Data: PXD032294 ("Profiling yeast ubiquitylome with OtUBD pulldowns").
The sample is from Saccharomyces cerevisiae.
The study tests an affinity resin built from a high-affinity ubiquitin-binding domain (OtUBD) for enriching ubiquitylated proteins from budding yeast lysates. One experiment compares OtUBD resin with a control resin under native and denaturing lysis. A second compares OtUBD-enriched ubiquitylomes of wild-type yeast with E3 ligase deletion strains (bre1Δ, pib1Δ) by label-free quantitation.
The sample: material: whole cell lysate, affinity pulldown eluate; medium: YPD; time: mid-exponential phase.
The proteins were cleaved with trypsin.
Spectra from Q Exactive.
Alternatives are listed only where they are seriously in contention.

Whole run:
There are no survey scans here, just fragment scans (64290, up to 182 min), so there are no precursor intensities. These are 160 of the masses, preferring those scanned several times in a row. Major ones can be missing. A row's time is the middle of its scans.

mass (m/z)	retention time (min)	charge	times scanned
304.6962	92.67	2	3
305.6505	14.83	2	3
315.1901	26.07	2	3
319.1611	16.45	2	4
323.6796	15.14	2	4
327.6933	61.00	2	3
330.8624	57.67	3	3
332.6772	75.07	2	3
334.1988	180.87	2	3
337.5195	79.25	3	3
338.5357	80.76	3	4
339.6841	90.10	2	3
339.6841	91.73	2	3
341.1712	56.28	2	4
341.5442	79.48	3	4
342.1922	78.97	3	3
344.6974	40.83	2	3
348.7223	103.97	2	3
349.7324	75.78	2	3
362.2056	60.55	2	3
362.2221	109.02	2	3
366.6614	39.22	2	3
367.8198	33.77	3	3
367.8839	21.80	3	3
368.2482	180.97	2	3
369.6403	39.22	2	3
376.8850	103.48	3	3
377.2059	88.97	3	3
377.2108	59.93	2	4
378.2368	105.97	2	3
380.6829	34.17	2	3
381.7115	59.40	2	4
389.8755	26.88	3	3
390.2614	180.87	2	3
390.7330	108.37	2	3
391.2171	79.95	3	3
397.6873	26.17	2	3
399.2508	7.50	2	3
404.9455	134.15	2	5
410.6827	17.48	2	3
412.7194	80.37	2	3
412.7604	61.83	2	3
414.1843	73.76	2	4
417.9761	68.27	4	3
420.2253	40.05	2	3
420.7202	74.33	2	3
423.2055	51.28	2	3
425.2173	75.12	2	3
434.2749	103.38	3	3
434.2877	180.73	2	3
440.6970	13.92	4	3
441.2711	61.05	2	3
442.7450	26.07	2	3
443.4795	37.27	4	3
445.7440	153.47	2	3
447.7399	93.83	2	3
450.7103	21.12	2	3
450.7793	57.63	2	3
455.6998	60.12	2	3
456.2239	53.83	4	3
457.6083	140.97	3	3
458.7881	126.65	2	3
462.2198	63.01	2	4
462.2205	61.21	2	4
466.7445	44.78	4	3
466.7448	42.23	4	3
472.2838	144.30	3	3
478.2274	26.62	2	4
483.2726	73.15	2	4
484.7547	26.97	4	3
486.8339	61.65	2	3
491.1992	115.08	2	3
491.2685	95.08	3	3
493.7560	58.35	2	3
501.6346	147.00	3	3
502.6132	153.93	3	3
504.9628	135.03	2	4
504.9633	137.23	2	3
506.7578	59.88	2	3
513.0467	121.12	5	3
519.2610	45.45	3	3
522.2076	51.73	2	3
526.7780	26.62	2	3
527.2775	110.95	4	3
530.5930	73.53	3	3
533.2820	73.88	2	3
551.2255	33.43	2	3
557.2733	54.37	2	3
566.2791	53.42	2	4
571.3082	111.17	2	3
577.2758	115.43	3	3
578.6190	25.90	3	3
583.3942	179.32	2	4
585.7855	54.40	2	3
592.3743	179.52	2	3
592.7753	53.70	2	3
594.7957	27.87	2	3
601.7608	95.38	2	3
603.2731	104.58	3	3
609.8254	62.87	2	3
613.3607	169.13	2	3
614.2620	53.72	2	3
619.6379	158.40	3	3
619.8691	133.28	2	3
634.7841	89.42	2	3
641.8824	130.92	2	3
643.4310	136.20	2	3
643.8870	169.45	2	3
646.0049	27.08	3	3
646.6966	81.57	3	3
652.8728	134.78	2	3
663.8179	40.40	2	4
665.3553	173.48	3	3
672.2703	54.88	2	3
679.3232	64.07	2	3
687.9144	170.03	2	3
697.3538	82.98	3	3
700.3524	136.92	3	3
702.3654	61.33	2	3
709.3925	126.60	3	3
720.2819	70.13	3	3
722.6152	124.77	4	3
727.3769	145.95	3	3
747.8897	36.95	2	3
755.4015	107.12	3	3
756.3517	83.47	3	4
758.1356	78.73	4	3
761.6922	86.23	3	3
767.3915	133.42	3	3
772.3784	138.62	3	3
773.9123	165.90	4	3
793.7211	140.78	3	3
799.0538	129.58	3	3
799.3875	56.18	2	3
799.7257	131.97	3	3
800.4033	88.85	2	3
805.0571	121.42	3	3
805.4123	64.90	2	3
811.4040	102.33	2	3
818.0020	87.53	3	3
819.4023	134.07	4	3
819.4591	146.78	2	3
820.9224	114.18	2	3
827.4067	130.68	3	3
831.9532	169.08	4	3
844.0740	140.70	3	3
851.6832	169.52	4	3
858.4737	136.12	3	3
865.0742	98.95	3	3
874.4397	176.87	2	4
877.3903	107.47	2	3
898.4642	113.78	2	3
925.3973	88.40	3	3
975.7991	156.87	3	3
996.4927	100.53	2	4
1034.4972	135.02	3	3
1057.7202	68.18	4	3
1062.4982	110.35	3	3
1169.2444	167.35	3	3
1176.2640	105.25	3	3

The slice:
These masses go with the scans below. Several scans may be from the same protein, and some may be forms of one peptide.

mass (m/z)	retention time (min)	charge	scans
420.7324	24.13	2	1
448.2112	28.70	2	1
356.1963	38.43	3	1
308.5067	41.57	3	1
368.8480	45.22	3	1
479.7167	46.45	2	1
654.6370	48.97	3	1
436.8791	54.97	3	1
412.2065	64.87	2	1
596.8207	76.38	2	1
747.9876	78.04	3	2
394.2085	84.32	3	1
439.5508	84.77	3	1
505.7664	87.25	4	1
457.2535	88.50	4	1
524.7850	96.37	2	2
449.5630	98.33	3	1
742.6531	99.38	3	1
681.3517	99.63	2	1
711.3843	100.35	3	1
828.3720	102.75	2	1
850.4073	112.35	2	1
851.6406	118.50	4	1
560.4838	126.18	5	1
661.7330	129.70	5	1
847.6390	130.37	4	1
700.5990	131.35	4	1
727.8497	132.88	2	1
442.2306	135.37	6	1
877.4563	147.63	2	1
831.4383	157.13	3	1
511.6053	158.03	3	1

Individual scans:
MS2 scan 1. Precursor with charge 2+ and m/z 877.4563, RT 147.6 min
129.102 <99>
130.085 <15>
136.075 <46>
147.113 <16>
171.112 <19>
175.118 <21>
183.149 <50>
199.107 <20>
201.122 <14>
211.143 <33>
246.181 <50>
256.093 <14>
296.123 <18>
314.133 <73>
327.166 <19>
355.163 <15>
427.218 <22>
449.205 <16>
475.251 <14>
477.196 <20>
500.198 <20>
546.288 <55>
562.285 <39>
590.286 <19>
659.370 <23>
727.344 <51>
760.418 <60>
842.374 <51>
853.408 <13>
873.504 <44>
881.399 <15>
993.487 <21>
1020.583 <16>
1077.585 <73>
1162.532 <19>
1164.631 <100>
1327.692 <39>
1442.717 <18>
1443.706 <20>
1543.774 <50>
Possible peptides:
  LPTDYSGFITLANDVK 0.99
Assigned peaks: y1 at 147.113, y2 at 246.181, y4 at 475.251, y5 at 546.288, y6 at 659.370, y7 at 760.418, y8 at 873.504, y9 at 1020.583, y10 at 1077.585, y11 at 1164.631, y12 at 1327.692, y13 at 1442.717, y14 at 1543.774, b2 at 211.143, b4 at 427.218, b5 at 590.286, b8 at 881.399, y1-H2O at 129.102, y1-NH3 at 130.085, a2 at 183.149, a5 at 562.285, a8 at 853.408, internal PT-CO at 171.112, internal PT at 199.107, internal PTD-H2O at 296.123, internal PTD at 314.133, internal PTDY at 477.196, imm(Y) at 136.075

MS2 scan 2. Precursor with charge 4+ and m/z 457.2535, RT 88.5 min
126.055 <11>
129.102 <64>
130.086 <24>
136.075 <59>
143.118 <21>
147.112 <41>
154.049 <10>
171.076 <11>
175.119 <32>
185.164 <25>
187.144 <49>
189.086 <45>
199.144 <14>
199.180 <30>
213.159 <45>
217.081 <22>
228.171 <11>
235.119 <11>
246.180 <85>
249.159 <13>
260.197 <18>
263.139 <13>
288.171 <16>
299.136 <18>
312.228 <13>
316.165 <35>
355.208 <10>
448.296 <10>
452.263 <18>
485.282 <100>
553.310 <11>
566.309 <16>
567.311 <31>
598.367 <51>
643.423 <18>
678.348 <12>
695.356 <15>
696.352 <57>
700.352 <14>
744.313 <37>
Possible peptides:
  LLYQHYLDKVTPHAK 0.90
Assigned peaks: y1 at 147.112, y3 at 355.208, y4 at 452.263, y5 at 553.310, y1-H2O at 129.102, y1-NH3 at 130.086, a2 at 199.180, imm(Y) at 136.075

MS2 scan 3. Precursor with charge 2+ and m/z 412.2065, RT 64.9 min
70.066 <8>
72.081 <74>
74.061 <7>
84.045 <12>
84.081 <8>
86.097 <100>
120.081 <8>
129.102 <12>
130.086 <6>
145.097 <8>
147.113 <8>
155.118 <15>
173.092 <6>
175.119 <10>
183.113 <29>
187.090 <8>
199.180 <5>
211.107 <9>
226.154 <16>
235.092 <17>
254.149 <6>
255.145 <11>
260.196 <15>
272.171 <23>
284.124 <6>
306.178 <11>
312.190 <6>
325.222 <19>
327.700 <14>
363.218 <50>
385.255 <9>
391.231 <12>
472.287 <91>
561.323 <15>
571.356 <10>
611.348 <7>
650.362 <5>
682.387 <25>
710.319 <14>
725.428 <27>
Possible peptides:
  LC(mmts)ATELK 0.98
Assigned peaks: y1 at 147.113, y2 at 260.196, y5 at 561.323, y6 at 710.319, y1-H2O at 129.102, y1-NH3 at 130.086, a2 at 235.092, imm(T) at 74.061, imm(E-H2O) at 84.045, imm(K-NH3) at 84.081, imm(L/I) at 86.097

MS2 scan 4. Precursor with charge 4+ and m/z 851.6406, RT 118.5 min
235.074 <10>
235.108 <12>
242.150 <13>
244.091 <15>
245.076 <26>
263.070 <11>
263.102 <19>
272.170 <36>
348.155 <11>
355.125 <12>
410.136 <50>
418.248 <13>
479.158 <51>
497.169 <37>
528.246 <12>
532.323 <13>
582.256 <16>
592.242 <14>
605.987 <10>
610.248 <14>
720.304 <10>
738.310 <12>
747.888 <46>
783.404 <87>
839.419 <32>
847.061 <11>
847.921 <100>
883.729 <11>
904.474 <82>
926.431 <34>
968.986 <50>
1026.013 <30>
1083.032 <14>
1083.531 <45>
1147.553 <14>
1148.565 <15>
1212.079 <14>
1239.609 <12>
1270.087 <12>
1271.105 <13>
Possible peptides:
  FDM(ox)SLQQDEENNELEAGEKSEEFRPFIR 0.99
Assigned peaks: y4 at 532.323, y6++ at 418.248, y12++ at 747.888, y13++ at 783.404, y14++ at 847.921, y15++ at 904.474, y16++ at 968.986, y17++ at 1026.013, y18++ at 1083.032, y19++ at 1147.553, y20++ at 1212.079, b2 at 263.102, b3 at 410.136, b4 at 497.169, b5 at 610.248, b6 at 738.310, y14-NH3++ at 839.419, b4-H2O at 479.158, b5-H2O at 592.242, b6-H2O at 720.304, a2 at 235.108, a5 at 582.256, internal M(ox)S at 235.074, internal LQ at 242.150, internal QD at 244.091, internal DE at 245.076, internal DM(ox) at 263.070, internal M(ox)SL at 348.155

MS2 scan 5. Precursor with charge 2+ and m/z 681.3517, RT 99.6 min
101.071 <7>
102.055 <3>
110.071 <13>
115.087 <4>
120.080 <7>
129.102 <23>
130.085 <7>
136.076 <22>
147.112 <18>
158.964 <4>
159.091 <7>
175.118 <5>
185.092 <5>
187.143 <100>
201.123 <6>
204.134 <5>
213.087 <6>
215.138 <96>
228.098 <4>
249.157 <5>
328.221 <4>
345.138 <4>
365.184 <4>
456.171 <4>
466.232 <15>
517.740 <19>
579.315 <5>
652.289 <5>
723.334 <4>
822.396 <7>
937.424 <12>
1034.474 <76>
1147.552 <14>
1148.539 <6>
Possible peptides:
  TILPDQDLTSMK 0.99
Assigned peaks: y1 at 147.112, y3 at 365.184, y4 at 466.232, y5 at 579.315, y7 at 822.396, y8 at 937.424, y9 at 1034.474, y9++ at 517.740, y10 at 1147.552, b2 at 215.138, b3 at 328.221, y1-H2O at 129.102, y1-NH3 at 130.085, a2 at 187.143, internal PD-CO at 185.092, internal PD at 213.087, internal PDQD at 456.171, imm(Q) at 101.071

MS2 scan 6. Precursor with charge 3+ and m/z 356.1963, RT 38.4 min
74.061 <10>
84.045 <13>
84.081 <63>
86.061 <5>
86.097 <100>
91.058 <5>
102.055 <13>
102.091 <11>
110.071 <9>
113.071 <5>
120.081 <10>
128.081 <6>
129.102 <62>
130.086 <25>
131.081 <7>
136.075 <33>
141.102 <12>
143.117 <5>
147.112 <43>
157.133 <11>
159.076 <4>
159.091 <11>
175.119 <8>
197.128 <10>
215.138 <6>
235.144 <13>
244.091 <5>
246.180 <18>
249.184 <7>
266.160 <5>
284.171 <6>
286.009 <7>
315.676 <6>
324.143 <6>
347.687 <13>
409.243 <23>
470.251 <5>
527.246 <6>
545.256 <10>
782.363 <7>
Possible peptides:
  GTKEEIYVK 0.99
Assigned peaks: y1 at 147.112, y1++ at 74.061, y2 at 246.180, y3 at 409.243, b2 at 159.076, b5 at 545.256, y1-H2O at 129.102, y1-NH3 at 130.086, b5-H2O at 527.246, a2 at 131.081, imm(E-H2O) at 84.045, imm(K-NH3) at 84.081, imm(L/I) at 86.097, imm(E) at 102.055, imm(Y) at 136.075

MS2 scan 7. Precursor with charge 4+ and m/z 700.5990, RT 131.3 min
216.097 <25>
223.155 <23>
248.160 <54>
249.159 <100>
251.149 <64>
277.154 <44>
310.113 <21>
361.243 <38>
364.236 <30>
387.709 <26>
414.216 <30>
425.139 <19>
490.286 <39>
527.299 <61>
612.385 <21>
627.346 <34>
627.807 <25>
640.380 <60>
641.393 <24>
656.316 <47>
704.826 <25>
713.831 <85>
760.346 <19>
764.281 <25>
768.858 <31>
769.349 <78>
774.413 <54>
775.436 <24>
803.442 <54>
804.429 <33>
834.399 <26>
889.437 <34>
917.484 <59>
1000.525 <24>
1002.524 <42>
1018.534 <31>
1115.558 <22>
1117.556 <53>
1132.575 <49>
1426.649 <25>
Possible peptides:
  LYLHLYNTNLQN(deam)GHDLDFHELTK 0.99
Assigned peaks: y2 at 248.160, y3 at 361.243, y4 at 490.286, y5 at 627.346, y6 at 774.413, y6++ at 387.709, y7 at 889.437, y8 at 1002.524, y9 at 1117.556, y10++ at 627.807, y11++ at 656.316, y12 at 1426.649, y12++ at 713.831, y14++ at 834.399, b2 at 277.154, b4 at 527.299, b5 at 640.380, b6 at 803.442, b7 at 917.484, b8 at 1018.534, b9 at 1132.575, y12-H2O++ at 704.826, y13-H2O++ at 768.858, y13-NH3++ at 769.349, b8-H2O at 1000.525, b9-NH3 at 1115.558, a2 at 249.159, a5 at 612.385, internal NT at 216.097, internal LH-CO at 223.155, internal LH at 251.149, internal N(deam)GH at 310.113, internal LHL at 364.236, internal N(deam)GHD at 425.139

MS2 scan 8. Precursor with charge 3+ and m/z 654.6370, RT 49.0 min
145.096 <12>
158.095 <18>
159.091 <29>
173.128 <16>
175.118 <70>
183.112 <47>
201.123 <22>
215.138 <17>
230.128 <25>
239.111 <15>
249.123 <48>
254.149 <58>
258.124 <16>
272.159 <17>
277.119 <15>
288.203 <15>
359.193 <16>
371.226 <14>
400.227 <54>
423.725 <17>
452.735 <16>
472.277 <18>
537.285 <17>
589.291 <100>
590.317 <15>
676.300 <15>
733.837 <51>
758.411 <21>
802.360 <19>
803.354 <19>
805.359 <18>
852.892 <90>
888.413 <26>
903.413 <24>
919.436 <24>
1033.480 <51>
Possible peptides:
  WATHGRPEQVNC(mmts)HPQR 0.90
Assigned peaks: y1 at 175.118, y3 at 400.227, y4 at 537.285, y12++ at 733.837, y13++ at 802.360, y14++ at 852.892, y15++ at 888.413, b2 at 258.124, y1-NH3 at 158.095, a2 at 230.128, imm(W) at 159.091

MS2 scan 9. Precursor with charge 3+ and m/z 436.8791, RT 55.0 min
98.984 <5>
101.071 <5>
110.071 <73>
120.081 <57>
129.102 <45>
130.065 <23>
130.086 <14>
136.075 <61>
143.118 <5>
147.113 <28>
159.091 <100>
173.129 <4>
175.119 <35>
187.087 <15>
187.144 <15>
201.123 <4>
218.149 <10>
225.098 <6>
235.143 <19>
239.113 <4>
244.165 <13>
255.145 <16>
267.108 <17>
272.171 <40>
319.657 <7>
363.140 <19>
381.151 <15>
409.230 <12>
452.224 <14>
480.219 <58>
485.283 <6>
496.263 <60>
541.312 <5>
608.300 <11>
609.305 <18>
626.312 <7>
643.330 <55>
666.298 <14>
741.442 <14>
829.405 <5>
Possible peptides:
  HENVWFSHPR 0.99
Assigned peaks: y1 at 175.119, y2 at 272.171, y3 at 409.230, y4 at 496.263, y5 at 643.330, y6 at 829.405, b2 at 267.108, b3 at 381.151, b4 at 480.219, b5 at 666.298, y2-NH3 at 255.145, b3-H2O at 363.140, a2 at 239.113, a4 at 452.224, internal SH at 225.098, imm(H) at 110.071, imm(F) at 120.081, imm(W) at 159.091

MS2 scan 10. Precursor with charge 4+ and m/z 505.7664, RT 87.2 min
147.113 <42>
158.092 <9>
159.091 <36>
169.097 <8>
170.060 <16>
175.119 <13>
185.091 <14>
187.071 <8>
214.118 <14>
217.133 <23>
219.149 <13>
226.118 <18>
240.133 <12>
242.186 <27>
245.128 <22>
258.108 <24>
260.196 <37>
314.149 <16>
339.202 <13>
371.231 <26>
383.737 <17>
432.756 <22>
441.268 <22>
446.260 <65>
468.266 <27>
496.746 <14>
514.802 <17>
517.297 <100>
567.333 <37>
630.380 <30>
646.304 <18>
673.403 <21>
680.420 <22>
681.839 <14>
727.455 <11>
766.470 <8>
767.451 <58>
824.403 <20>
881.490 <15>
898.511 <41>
Possible peptides:
  IKEISYM(ox)HSEGVLAGELK 0.90
Assigned peaks: y1 at 147.113, y2 at 260.196, y4 at 446.260, y5 at 517.297, y6 at 630.380, b2 at 242.186, b3 at 371.231, b11++ at 646.304, internal AGE at 258.108

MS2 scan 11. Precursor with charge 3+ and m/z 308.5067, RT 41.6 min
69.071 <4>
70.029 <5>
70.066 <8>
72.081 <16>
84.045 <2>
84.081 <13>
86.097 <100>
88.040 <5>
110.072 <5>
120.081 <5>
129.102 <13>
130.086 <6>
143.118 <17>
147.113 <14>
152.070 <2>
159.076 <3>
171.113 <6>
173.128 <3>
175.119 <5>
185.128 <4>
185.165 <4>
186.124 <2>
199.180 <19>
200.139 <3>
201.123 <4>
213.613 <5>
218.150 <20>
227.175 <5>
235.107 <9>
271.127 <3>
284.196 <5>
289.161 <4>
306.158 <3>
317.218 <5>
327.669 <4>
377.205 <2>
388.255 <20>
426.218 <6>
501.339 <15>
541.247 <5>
Possible peptides:
  GLVLDHGGR 0.99
Assigned peaks: y1 at 175.119, y3 at 289.161, y4 at 426.218, y4++ at 213.613, y5 at 541.247, y5++ at 271.127, y6++ at 327.669, y7++ at 377.205, b2 at 171.113, a2 at 143.118, imm(V) at 72.081, imm(L/I) at 86.097, imm(D) at 88.040, imm(H) at 110.072

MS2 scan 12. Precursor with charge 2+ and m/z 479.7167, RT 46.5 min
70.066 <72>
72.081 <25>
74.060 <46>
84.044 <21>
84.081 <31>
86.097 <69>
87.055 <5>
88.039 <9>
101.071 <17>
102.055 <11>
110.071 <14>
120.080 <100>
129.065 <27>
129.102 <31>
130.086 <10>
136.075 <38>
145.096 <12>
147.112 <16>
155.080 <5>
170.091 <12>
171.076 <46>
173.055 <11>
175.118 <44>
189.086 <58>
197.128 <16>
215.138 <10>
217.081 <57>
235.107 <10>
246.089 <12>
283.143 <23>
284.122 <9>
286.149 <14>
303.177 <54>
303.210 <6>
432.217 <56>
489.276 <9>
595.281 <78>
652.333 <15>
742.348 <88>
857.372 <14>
Possible peptides:
  TDFYEQR 0.99
Assigned peaks: y1 at 175.118, y2 at 303.177, y3 at 432.217, y4 at 595.281, y5 at 742.348, y6 at 857.372, b2 at 217.081, y2-NH3 at 286.149, a1 at 74.060, a2 at 189.086, imm(E-H2O) at 84.044, imm(D) at 88.039, imm(Q) at 101.071, imm(E) at 102.055, imm(F) at 120.080, imm(Y) at 136.075

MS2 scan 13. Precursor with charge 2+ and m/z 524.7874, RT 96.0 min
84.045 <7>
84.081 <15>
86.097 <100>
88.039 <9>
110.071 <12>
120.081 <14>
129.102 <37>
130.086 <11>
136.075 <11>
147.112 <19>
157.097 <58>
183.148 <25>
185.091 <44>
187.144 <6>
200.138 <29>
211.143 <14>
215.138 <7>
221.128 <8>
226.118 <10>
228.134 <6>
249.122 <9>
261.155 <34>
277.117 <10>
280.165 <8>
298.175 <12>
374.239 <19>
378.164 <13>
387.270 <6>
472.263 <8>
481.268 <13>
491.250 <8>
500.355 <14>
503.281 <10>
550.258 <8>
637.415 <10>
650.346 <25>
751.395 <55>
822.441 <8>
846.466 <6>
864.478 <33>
Possible peptides:
  SPLTFELNK 0.99
Assigned peaks: y1 at 147.112, y2 at 261.155, y3 at 374.239, y4 at 503.281, y5 at 650.346, y6 at 751.395, y7 at 864.478, y8++ at 481.268, b2 at 185.091, b3 at 298.175, y1-H2O at 129.102, y1-NH3 at 130.086, y7-H2O at 846.466, y8-H2O++ at 472.263, b3-H2O at 280.165, a2 at 157.097, internal PL-CO at 183.148, internal LT-CO at 187.144, internal LN-CO at 200.138, internal PL at 211.143, internal LT at 215.138, internal TF-CO at 221.128, internal LN at 228.134, internal TF at 249.122, internal FE at 277.117, internal TFE at 378.164, internal LTFE at 491.250, imm(E-H2O) at 84.045, imm(K-NH3) at 84.081, imm(L/I) at 86.097, imm(F) at 120.081

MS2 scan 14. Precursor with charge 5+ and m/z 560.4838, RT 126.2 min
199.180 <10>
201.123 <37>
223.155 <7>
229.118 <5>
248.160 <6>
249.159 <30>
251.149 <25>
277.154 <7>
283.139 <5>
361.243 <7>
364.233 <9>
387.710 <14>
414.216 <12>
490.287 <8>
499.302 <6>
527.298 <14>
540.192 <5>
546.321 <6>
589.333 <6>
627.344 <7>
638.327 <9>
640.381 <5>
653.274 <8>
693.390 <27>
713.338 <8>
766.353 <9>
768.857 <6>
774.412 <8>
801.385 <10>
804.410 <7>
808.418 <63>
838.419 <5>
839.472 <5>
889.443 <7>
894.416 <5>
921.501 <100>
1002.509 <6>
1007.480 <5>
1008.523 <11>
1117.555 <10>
Relative to scan 7, this peptide measures about 0.98 Da lighter. The peaks in common include scan 7's y2, y3, y4, y5, y6, y6++, y7 and y9. Moved by the same mass, divided by the ion's charge: scan 7's y12++ to 713.338.
Possible peptides:
  LYLHLYNTNLQNGHDLDFHELTK 0.99
Assigned peaks: y2 at 248.160, y3 at 361.243, y4 at 490.287, y5 at 627.344, y6 at 774.412, y6++ at 387.710, y7 at 889.443, y9 at 1117.555, y12++ at 713.338, b2 at 277.154, b4 at 527.298, b5 at 640.381, y13-NH3++ at 768.857, a2 at 249.159, a4 at 499.302, internal LHL at 364.233, internal YLH at 414.216

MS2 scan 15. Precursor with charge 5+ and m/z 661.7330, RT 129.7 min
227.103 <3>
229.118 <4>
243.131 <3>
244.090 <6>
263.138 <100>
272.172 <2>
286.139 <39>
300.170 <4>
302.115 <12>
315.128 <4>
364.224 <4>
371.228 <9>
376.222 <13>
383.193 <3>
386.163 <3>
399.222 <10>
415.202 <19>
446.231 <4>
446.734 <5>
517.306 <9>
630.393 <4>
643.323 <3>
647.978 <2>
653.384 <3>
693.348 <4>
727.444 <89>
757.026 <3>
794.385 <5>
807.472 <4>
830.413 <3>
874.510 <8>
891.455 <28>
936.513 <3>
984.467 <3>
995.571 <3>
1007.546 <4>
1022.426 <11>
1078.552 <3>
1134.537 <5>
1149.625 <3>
Possible peptides:
  NKDSHEYKVELVHTTEGWNYFPIQTLR 0.90
Assigned peaks: y4 at 517.306, y5 at 630.393, y6 at 727.444, y6++ at 364.224, y7 at 874.510, b15++ at 891.455, b17++ at 984.467, b19++ at 1134.537

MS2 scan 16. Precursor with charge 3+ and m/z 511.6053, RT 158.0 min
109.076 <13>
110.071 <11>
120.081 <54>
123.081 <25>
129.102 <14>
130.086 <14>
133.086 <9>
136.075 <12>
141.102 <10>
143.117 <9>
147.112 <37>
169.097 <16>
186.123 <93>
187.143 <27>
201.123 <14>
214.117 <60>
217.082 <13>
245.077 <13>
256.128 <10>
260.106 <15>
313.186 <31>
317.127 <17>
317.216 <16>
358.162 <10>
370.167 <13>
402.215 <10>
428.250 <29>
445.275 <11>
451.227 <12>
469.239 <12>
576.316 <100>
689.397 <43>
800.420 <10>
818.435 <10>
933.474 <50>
Possible peptides:
  NVVSSIDEIMQGIK 0.99
Assigned peaks: y1 at 147.112, y3 at 317.216, y4 at 445.275, y5 at 576.316, y6 at 689.397, y7 at 818.435, y8 at 933.474, b2 at 214.117, b3 at 313.186, y1-H2O at 129.102, y1-NH3 at 130.086, y4-NH3 at 428.250, b5-H2O at 469.239, a2 at 186.123, internal SI at 201.123, internal DE-CO at 217.082, internal DE at 245.077, internal MQ at 260.106, internal MQG at 317.127, internal IDE at 358.162

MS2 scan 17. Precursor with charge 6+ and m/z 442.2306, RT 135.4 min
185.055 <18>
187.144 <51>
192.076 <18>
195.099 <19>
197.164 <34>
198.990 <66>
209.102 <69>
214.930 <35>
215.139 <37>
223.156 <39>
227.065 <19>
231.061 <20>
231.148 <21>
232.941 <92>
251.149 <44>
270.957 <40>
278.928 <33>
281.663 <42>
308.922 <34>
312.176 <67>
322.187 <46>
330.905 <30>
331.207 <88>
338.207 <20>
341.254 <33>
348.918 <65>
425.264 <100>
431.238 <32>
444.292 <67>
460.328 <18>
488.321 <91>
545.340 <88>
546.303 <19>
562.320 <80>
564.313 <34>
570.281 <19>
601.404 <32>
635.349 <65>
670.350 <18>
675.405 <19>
Possible peptides:
  KVLFLEDDDLAHIYDGELHIHR 0.90
Assigned peaks: y2 at 312.176, y3 at 425.264, y4 at 562.320, y4++ at 281.663, y5 at 675.405, y5++ at 338.207, y7++ at 431.238, y9++ at 570.281, b3 at 341.254, b4 at 488.321, b5 at 601.404, a4 at 460.328, internal LAH at 322.187

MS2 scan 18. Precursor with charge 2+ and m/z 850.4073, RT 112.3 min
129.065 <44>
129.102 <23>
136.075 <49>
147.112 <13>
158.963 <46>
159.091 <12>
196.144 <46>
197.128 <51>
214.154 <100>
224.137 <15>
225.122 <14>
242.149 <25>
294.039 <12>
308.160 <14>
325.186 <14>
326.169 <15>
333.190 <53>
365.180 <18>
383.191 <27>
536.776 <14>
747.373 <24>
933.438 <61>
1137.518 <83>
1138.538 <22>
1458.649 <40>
Possible peptides:
  QITGYGFADSNNVWK 0.90
Assigned peaks: y1 at 147.112, y2 at 333.190, y6 at 747.373, y8 at 933.438, y10 at 1137.518, y13 at 1458.649, b2 at 242.149, y1-H2O at 129.102, b2-H2O at 224.137, b2-NH3 at 225.122, b3-H2O at 325.186, b3-NH3 at 326.169, b4-NH3 at 383.191, a2 at 214.154, imm(Y) at 136.075, imm(W) at 159.091

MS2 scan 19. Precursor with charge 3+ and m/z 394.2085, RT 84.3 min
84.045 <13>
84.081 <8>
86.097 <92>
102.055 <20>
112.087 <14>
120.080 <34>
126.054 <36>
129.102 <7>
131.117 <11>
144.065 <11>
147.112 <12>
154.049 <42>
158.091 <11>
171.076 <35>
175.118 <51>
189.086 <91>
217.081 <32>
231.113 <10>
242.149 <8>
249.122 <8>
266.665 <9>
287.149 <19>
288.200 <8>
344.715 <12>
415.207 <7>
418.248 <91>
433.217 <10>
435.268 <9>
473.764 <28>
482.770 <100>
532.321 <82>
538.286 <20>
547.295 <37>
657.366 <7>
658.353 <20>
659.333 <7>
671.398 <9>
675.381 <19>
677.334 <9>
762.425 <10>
Possible peptides:
  SEEFRPFIR 0.99
Assigned peaks: y1 at 175.118, y2 at 288.200, y3 at 435.268, y4 at 532.321, y4++ at 266.665, y5++ at 344.715, y6++ at 418.248, y7++ at 482.770, y8++ at 547.295, b2 at 217.081, y1-NH3 at 158.091, y5-NH3 at 671.398, y7-H2O++ at 473.764, y8-H2O++ at 538.286, a2 at 189.086, internal EFR-H2O at 415.207, internal EFR at 433.217, imm(E-H2O) at 84.045, imm(L/I) at 86.097, imm(E) at 102.055, imm(R-NH3) at 112.087, imm(F) at 120.080

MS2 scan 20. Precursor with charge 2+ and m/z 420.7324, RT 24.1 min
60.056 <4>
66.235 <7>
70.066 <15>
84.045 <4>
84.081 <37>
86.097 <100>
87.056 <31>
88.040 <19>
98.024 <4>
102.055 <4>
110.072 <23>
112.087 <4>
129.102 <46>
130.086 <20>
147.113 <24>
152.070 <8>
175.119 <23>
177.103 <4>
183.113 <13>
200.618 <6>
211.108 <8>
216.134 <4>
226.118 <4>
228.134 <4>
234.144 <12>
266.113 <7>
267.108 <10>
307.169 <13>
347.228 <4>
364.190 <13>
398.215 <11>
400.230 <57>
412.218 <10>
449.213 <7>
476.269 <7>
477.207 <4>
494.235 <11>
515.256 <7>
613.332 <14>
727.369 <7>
Possible peptides:
  LNHELSK 0.99
Assigned peaks: y1 at 147.113, y2 at 234.144, y3 at 347.228, y4 at 476.269, y5 at 613.332, y5++ at 307.169, y6 at 727.369, y6++ at 364.190, b2 at 228.134, b4 at 494.235, y1-H2O at 129.102, y1-NH3 at 130.086, y2-H2O at 216.134, b2-NH3 at 211.108, b4-NH3 at 477.207, precursor-NH3++ at 412.218, internal HE at 267.108, imm(E-H2O) at 84.045, imm(K-NH3) at 84.081, imm(L/I) at 86.097, imm(N) at 87.056, imm(E) at 102.055, imm(H) at 110.072

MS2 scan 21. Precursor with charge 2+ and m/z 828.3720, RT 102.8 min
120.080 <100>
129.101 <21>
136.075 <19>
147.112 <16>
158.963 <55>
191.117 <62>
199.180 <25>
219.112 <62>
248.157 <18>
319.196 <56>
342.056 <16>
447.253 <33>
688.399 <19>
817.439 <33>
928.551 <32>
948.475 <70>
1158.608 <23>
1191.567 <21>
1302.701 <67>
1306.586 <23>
Possible peptides:
  FAMDNEMEQLQATK 0.99
Assigned peaks: y1 at 147.112, y2 at 248.157, y3 at 319.196, y4 at 447.253, y6 at 688.399, y7 at 817.439, y8 at 948.475, y10 at 1191.567, y11 at 1306.586, b2 at 219.112, y1-H2O at 129.101, a2 at 191.117, imm(F) at 120.080

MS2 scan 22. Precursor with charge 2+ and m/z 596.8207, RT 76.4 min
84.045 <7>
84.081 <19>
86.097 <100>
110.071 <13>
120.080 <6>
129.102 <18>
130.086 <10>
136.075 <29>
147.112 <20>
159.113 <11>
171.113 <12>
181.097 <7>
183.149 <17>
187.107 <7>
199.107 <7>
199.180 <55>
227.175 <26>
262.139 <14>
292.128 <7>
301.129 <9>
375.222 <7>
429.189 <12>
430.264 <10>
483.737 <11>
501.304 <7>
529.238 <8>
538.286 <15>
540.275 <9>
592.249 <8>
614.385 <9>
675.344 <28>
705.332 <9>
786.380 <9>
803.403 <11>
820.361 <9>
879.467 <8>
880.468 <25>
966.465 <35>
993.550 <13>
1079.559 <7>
Possible peptides:
  LLYQHYLDK 0.99
Assigned peaks: y1 at 147.112, y2 at 262.139, y3 at 375.222, y4 at 538.286, y5 at 675.344, y6 at 803.403, y7 at 966.465, y7++ at 483.737, y8 at 1079.559, y8++ at 540.275, b2 at 227.175, y1-H2O at 129.102, y1-NH3 at 130.086, y6-NH3 at 786.380, a2 at 199.180, internal YQ at 292.128, internal HY at 301.129, internal YQH at 429.189, internal HYLD at 529.238, internal YQHY at 592.249, imm(Q-NH3) at 84.045, imm(K-NH3) at 84.081, imm(L/I) at 86.097, imm(H) at 110.071, imm(Y) at 136.075

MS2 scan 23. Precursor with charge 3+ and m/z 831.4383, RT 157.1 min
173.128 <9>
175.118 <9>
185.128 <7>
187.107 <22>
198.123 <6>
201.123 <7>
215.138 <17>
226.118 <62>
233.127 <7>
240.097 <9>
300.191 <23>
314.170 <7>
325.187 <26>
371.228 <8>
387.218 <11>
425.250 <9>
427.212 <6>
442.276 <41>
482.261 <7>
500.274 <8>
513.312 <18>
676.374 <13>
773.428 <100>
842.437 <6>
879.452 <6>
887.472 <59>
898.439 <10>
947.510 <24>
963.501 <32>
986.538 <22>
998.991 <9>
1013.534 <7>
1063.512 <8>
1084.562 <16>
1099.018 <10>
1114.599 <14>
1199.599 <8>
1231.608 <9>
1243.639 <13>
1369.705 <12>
Possible peptides:
  EIPQVPAFQLGIDHPGVYIWGR 0.90
Assigned peaks: y1 at 175.118, y8 at 947.510, y9 at 1084.562, y10 at 1199.599, y12 at 1369.705, y15++ at 879.452, y17++ at 963.501, a2 at 215.138

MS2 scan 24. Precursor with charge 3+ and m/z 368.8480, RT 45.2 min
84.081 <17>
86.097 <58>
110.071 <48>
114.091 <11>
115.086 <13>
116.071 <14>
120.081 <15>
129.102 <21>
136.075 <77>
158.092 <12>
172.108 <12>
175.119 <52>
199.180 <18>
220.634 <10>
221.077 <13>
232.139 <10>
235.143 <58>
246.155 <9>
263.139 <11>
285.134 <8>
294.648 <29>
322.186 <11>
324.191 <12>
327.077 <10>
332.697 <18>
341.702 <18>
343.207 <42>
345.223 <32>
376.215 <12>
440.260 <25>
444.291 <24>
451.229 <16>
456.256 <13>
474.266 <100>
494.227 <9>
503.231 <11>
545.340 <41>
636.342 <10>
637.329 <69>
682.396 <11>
Possible peptides:
  VC(mmts)SSHTGLVR 0.99
Assigned peaks: y1 at 175.119, y4 at 444.291, y5 at 545.340, y6 at 682.396, y6++ at 341.702, y9++ at 503.231, y1-NH3 at 158.092, y6-H2O++ at 332.697, y7-H2O++ at 376.215, y9-H2O++ at 494.227, a2 at 221.077, imm(L/I) at 86.097, imm(H) at 110.071

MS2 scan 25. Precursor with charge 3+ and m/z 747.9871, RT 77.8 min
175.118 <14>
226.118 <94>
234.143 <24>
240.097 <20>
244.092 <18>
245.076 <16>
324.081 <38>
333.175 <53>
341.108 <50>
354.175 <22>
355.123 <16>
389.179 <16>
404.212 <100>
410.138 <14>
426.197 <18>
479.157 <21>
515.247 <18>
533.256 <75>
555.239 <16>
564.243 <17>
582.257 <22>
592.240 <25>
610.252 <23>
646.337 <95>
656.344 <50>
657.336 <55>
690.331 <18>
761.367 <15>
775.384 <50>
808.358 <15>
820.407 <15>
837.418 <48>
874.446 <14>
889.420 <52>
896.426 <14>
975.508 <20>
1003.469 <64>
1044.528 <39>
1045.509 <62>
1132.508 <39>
Possible peptides:
  FDM(ox)SLQQDEENNELEAGEK 0.99
Assigned peaks: y3 at 333.175, y4 at 404.212, y5 at 533.256, y6 at 646.337, y7 at 775.384, y8 at 889.420, y9 at 1003.469, y10 at 1132.508, b3 at 410.138, b5 at 610.252, y5-H2O at 515.247, b4-H2O at 479.157, b5-H2O at 592.240, a5 at 582.257, internal QD at 244.092, internal DE at 245.076

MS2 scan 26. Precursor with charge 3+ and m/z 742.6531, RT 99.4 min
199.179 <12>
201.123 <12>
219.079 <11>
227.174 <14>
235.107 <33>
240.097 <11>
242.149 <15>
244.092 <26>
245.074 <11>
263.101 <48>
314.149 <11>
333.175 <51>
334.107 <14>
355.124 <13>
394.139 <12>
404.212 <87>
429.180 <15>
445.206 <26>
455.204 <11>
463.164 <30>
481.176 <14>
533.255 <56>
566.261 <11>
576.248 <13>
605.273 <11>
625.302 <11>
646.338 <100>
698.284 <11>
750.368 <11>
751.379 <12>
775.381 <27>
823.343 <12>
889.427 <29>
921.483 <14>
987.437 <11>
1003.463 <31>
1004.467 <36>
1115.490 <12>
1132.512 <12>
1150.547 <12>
Relative to scan 25, this peptide measures about 16.00 Da lighter. Recurring here: that scan's y3, y4, y5, y6, y7, y8, y9 and y10. Shifted by that mass: scan 25's b3 to 394.139.
Possible peptides:
  FDMSLQQDEENNELEAGEK 0.99
Assigned peaks: y3 at 333.175, y4 at 404.212, y5 at 533.255, y6 at 646.338, y7 at 775.381, y8 at 889.427, y9 at 1003.463, y10 at 1132.512, b2 at 263.101, b3 at 394.139, b4 at 481.176, y10-NH3 at 1115.490, b4-H2O at 463.164, b5-H2O at 576.248, a2 at 235.107, internal SL at 201.123, internal MS at 219.079, internal LQ at 242.149, internal QD at 244.092, internal DE at 245.074, internal DMS at 334.107, y9 isotope at 1004.467

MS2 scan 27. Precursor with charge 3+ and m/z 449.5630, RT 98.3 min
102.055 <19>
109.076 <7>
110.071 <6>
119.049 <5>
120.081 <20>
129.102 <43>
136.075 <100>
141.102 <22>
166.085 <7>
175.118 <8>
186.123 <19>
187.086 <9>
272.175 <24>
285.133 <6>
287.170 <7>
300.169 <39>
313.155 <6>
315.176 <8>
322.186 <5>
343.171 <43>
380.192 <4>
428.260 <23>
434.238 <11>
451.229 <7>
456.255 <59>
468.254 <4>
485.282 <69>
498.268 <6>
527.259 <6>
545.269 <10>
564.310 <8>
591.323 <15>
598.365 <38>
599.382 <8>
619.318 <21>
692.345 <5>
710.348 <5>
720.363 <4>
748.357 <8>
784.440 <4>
Possible peptides:
  RGEIYETGKFF 0.99
Assigned peaks: y1 at 166.085, y2 at 313.155, y4 at 498.268, b3 at 343.171, b4 at 456.255, b5 at 619.318, b6 at 748.357, y6-H2O at 710.348, a3 at 315.176, a4 at 428.260, a5 at 591.323, a6 at 720.363, internal TGK at 287.170, internal TGKF at 434.238, imm(E) at 102.055, imm(F) at 120.081, imm(Y) at 136.075

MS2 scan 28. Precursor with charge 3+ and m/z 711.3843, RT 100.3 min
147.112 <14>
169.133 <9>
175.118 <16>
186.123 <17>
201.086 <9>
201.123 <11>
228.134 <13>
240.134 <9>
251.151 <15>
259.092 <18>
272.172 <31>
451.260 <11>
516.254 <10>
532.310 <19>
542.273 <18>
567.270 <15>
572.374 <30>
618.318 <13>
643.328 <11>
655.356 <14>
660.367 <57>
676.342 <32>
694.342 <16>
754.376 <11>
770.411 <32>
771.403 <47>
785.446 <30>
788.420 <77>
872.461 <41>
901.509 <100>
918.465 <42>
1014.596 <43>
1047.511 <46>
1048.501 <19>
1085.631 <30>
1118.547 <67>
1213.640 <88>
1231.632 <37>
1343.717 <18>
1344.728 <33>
Possible peptides:
  KFSQNAIEEALIQQEQKK 0.99
Assigned peaks: y1 at 147.112, y4 at 532.310, y5 at 660.367, y6 at 788.420, y7 at 901.509, y7++ at 451.260, y8 at 1014.596, y9 at 1085.631, y11 at 1343.717, b6 at 676.342, b8 at 918.465, b9 at 1047.511, b10 at 1118.547, b11 at 1231.632, b12 at 1344.728, y6-H2O at 770.411, internal EA at 201.086, internal EE at 259.092

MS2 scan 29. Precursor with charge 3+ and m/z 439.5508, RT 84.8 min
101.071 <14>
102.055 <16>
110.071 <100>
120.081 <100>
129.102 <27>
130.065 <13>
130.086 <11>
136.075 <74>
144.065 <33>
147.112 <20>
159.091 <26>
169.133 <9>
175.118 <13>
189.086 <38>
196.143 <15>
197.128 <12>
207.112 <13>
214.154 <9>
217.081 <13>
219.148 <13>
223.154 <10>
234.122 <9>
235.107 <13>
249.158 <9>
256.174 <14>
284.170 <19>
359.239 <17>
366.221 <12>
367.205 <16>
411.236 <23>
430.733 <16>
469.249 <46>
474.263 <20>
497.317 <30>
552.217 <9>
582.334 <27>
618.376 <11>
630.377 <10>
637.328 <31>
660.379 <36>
Possible peptides:
  QGEWSFIGQHK 0.90
Assigned peaks: y1 at 147.112, y2 at 284.170, y4 at 469.249, y5 at 582.334, y1-H2O at 129.102, y1-NH3 at 130.086, a1 at 101.071, imm(E) at 102.055, imm(H) at 110.071, imm(F) at 120.081, imm(W) at 159.091

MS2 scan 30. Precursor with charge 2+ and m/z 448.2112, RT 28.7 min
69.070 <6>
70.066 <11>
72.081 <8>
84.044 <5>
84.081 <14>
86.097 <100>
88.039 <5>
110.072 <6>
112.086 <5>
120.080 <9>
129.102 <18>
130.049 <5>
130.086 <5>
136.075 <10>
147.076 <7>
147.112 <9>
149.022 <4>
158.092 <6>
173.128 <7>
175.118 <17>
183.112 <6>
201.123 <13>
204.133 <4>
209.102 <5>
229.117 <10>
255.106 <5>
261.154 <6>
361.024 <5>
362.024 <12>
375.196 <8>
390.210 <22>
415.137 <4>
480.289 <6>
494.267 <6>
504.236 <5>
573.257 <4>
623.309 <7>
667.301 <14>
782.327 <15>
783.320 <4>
Possible peptides:
  IDYENNK 0.99
Assigned peaks: y1 at 147.112, y2 at 261.154, y3 at 375.196, y4 at 504.236, y5 at 667.301, y6 at 782.327, b2 at 229.117, y1-H2O at 129.102, y1-NH3 at 130.086, a2 at 201.123, imm(E-H2O) at 84.044, imm(K-NH3) at 84.081, imm(L/I) at 86.097, imm(D) at 88.039, imm(Y) at 136.075

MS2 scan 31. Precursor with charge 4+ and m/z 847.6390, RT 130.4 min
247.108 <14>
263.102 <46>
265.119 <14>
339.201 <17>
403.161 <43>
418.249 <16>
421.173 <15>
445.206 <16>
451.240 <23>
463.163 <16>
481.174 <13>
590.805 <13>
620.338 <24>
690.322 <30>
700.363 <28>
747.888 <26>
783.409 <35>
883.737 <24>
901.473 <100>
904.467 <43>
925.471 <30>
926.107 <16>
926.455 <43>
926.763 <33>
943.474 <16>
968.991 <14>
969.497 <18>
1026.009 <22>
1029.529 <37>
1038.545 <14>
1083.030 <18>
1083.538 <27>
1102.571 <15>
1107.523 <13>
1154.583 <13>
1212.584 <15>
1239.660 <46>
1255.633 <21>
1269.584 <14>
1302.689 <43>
Relative to scan 4, the neutral mass is about 16.01 Da lighter. Recurring here: that scan's b2, y6++, y12++, y13++, y15++, y16++, y17++ and y18++. Moved by the same mass: scan 4's b4 to 481.174.
Possible peptides:
  FDMSLQQDEENNELEAGEKSEEFRPFIR 0.90
Assigned peaks: y6++ at 418.249, y9++ at 590.805, y12++ at 747.888, y13++ at 783.409, y15++ at 904.467, y16++ at 968.991, y17++ at 1026.009, y18++ at 1083.030, y21++ at 1269.584, b2 at 263.102, b4 at 481.174, b4-H2O at 463.163, y16++ isotope at 969.497, y18++ isotope at 1083.538

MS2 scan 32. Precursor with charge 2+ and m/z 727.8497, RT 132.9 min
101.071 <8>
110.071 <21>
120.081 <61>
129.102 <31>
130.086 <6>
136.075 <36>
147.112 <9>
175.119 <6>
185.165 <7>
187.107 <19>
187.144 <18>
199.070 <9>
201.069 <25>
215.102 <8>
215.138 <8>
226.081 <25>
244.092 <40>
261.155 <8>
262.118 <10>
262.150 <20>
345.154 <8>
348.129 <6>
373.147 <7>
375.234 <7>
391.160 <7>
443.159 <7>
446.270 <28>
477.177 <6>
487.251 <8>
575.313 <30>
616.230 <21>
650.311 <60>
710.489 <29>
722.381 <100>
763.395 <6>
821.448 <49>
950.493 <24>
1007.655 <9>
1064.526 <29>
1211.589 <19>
Possible peptides:
  ENFNEVFEAIRS 0.99
Assigned peaks: y2 at 262.150, y3 at 375.234, y4 at 446.270, y5 at 575.313, y6 at 722.381, y7 at 821.448, y8 at 950.493, y9 at 1064.526, b2 at 244.092, b3 at 391.160, b2-H2O at 226.081, b3-H2O at 373.147, b5-H2O at 616.230, internal NF at 262.118, imm(F) at 120.081

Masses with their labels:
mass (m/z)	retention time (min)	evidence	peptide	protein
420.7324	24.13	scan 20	LNHELSK	RSC3
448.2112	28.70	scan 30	IDYENNK	GFA1
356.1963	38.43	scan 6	GTKEEIYVK	SPC2
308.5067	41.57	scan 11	GLVLDHGGR	CCT6
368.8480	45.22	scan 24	VC(mmts)SSHTGLVR	RPS29B
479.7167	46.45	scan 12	TDFYEQR	RSC3
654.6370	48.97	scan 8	WATHGRPEQVNC(mmts)HPQR	GFA1
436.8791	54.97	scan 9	HENVWFSHPR	RPS29B (or a close relative)
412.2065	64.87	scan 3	LC(mmts)ATELK	GFA1
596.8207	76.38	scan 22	LLYQHYLDK	RER1
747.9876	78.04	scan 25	FDM(ox)SLQQDEENNELEAGEK	RER1
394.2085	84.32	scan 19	SEEFRPFIR	RER1
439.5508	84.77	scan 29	QGEWSFIGQHK	ERP3
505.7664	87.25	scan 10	IKEISYM(ox)HSEGVLAGELK	GFA1
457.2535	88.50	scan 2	LLYQHYLDKVTPHAK	RER1
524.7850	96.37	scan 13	SPLTFELNK	ERP3
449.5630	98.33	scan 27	RGEIYETGKFF	OLE1
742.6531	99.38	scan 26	FDMSLQQDEENNELEAGEK	RER1
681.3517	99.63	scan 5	TILPDQDLTSMK	FMP25
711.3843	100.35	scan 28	KFSQNAIEEALIQQEQKK	OLE1
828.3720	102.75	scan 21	FAMDNEMEQLQATK	MAK10
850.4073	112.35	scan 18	QITGYGFADSNNVWK	PMT6
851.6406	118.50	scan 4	FDM(ox)SLQQDEENNELEAGEKSEEFRPFIR	RER1
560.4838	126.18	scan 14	LYLHLYNTNLQNGHDLDFHELTK	GFA1
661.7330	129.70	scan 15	NKDSHEYKVELVHTTEGWNYFPIQTLR	MAK10
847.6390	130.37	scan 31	FDMSLQQDEENNELEAGEKSEEFRPFIR	RER1
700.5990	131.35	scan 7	LYLHLYNTNLQN(deam)GHDLDFHELTK	GFA1
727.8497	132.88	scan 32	ENFNEVFEAIRS	RSC3
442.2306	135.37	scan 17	KVLFLEDDDLAHIYDGELHIHR	GFA1
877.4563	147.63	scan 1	LPTDYSGFITLANDVK	MAK10
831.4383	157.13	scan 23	EIPQVPAFQLGIDHPGVYIWGR	FMP25
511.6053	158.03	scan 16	NVVSSIDEIMQGIK	MAK10

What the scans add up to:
- Scans 1, 15, 16 and 21: 4 peptides of N-alpha-acetyltransferase 35, NatC auxiliary subunit (MAK10, Q02197). These scans cover residues 291-306, 520-533, 637-650 and 700-726 of its 733 residues.
- Scans 2, 4, 19, 22, 25, 26 and 31: 5 peptides of Protein RER1 (RER1, P25560). These scans cover residues 26-40 and 86-113 of its 188 residues.
- Scans 3, 7, 8, 10, 14, 17 and 30: 6 peptides of Glutamine--fructose-6-phosphate aminotransferase [isomerizing] (GFA1, P14742). These scans cover residues 88-103, 147-169, 303-324, 375-381, 561-567 and 591-608 of its 717 residues.
- Scans 5 and 23: 2 peptides of Protein FMP25, mitochondrial (FMP25, Q08023). These scans cover residues 146-167 and 221-232 of its 583 residues.
- Scans 9 and 24: 2 peptides of Small ribosomal subunit protein uS14B (RPS29B, P41058). These scans cover residues 3-12 and 23-32 of its 56 residues. 1 of the peptides could also come from a close relative.
- Scans 12, 20 and 32: 3 peptides of Chromatin structure-remodeling complex protein RSC3 (RSC3, Q06639). These scans cover residues 824-830, 838-844 and 874-885 of its 885 residues.
- Scans 13 and 29: 2 peptides of Protein ERP3 (ERP3, Q12403). These scans cover residues 22-30 and 85-95 of its 225 residues.
- Scans 27 and 28: 2 peptides of Acyl-CoA desaturase 1 (OLE1, P21147). These scans cover residues 375-392 and 500-510 of its 510 residues.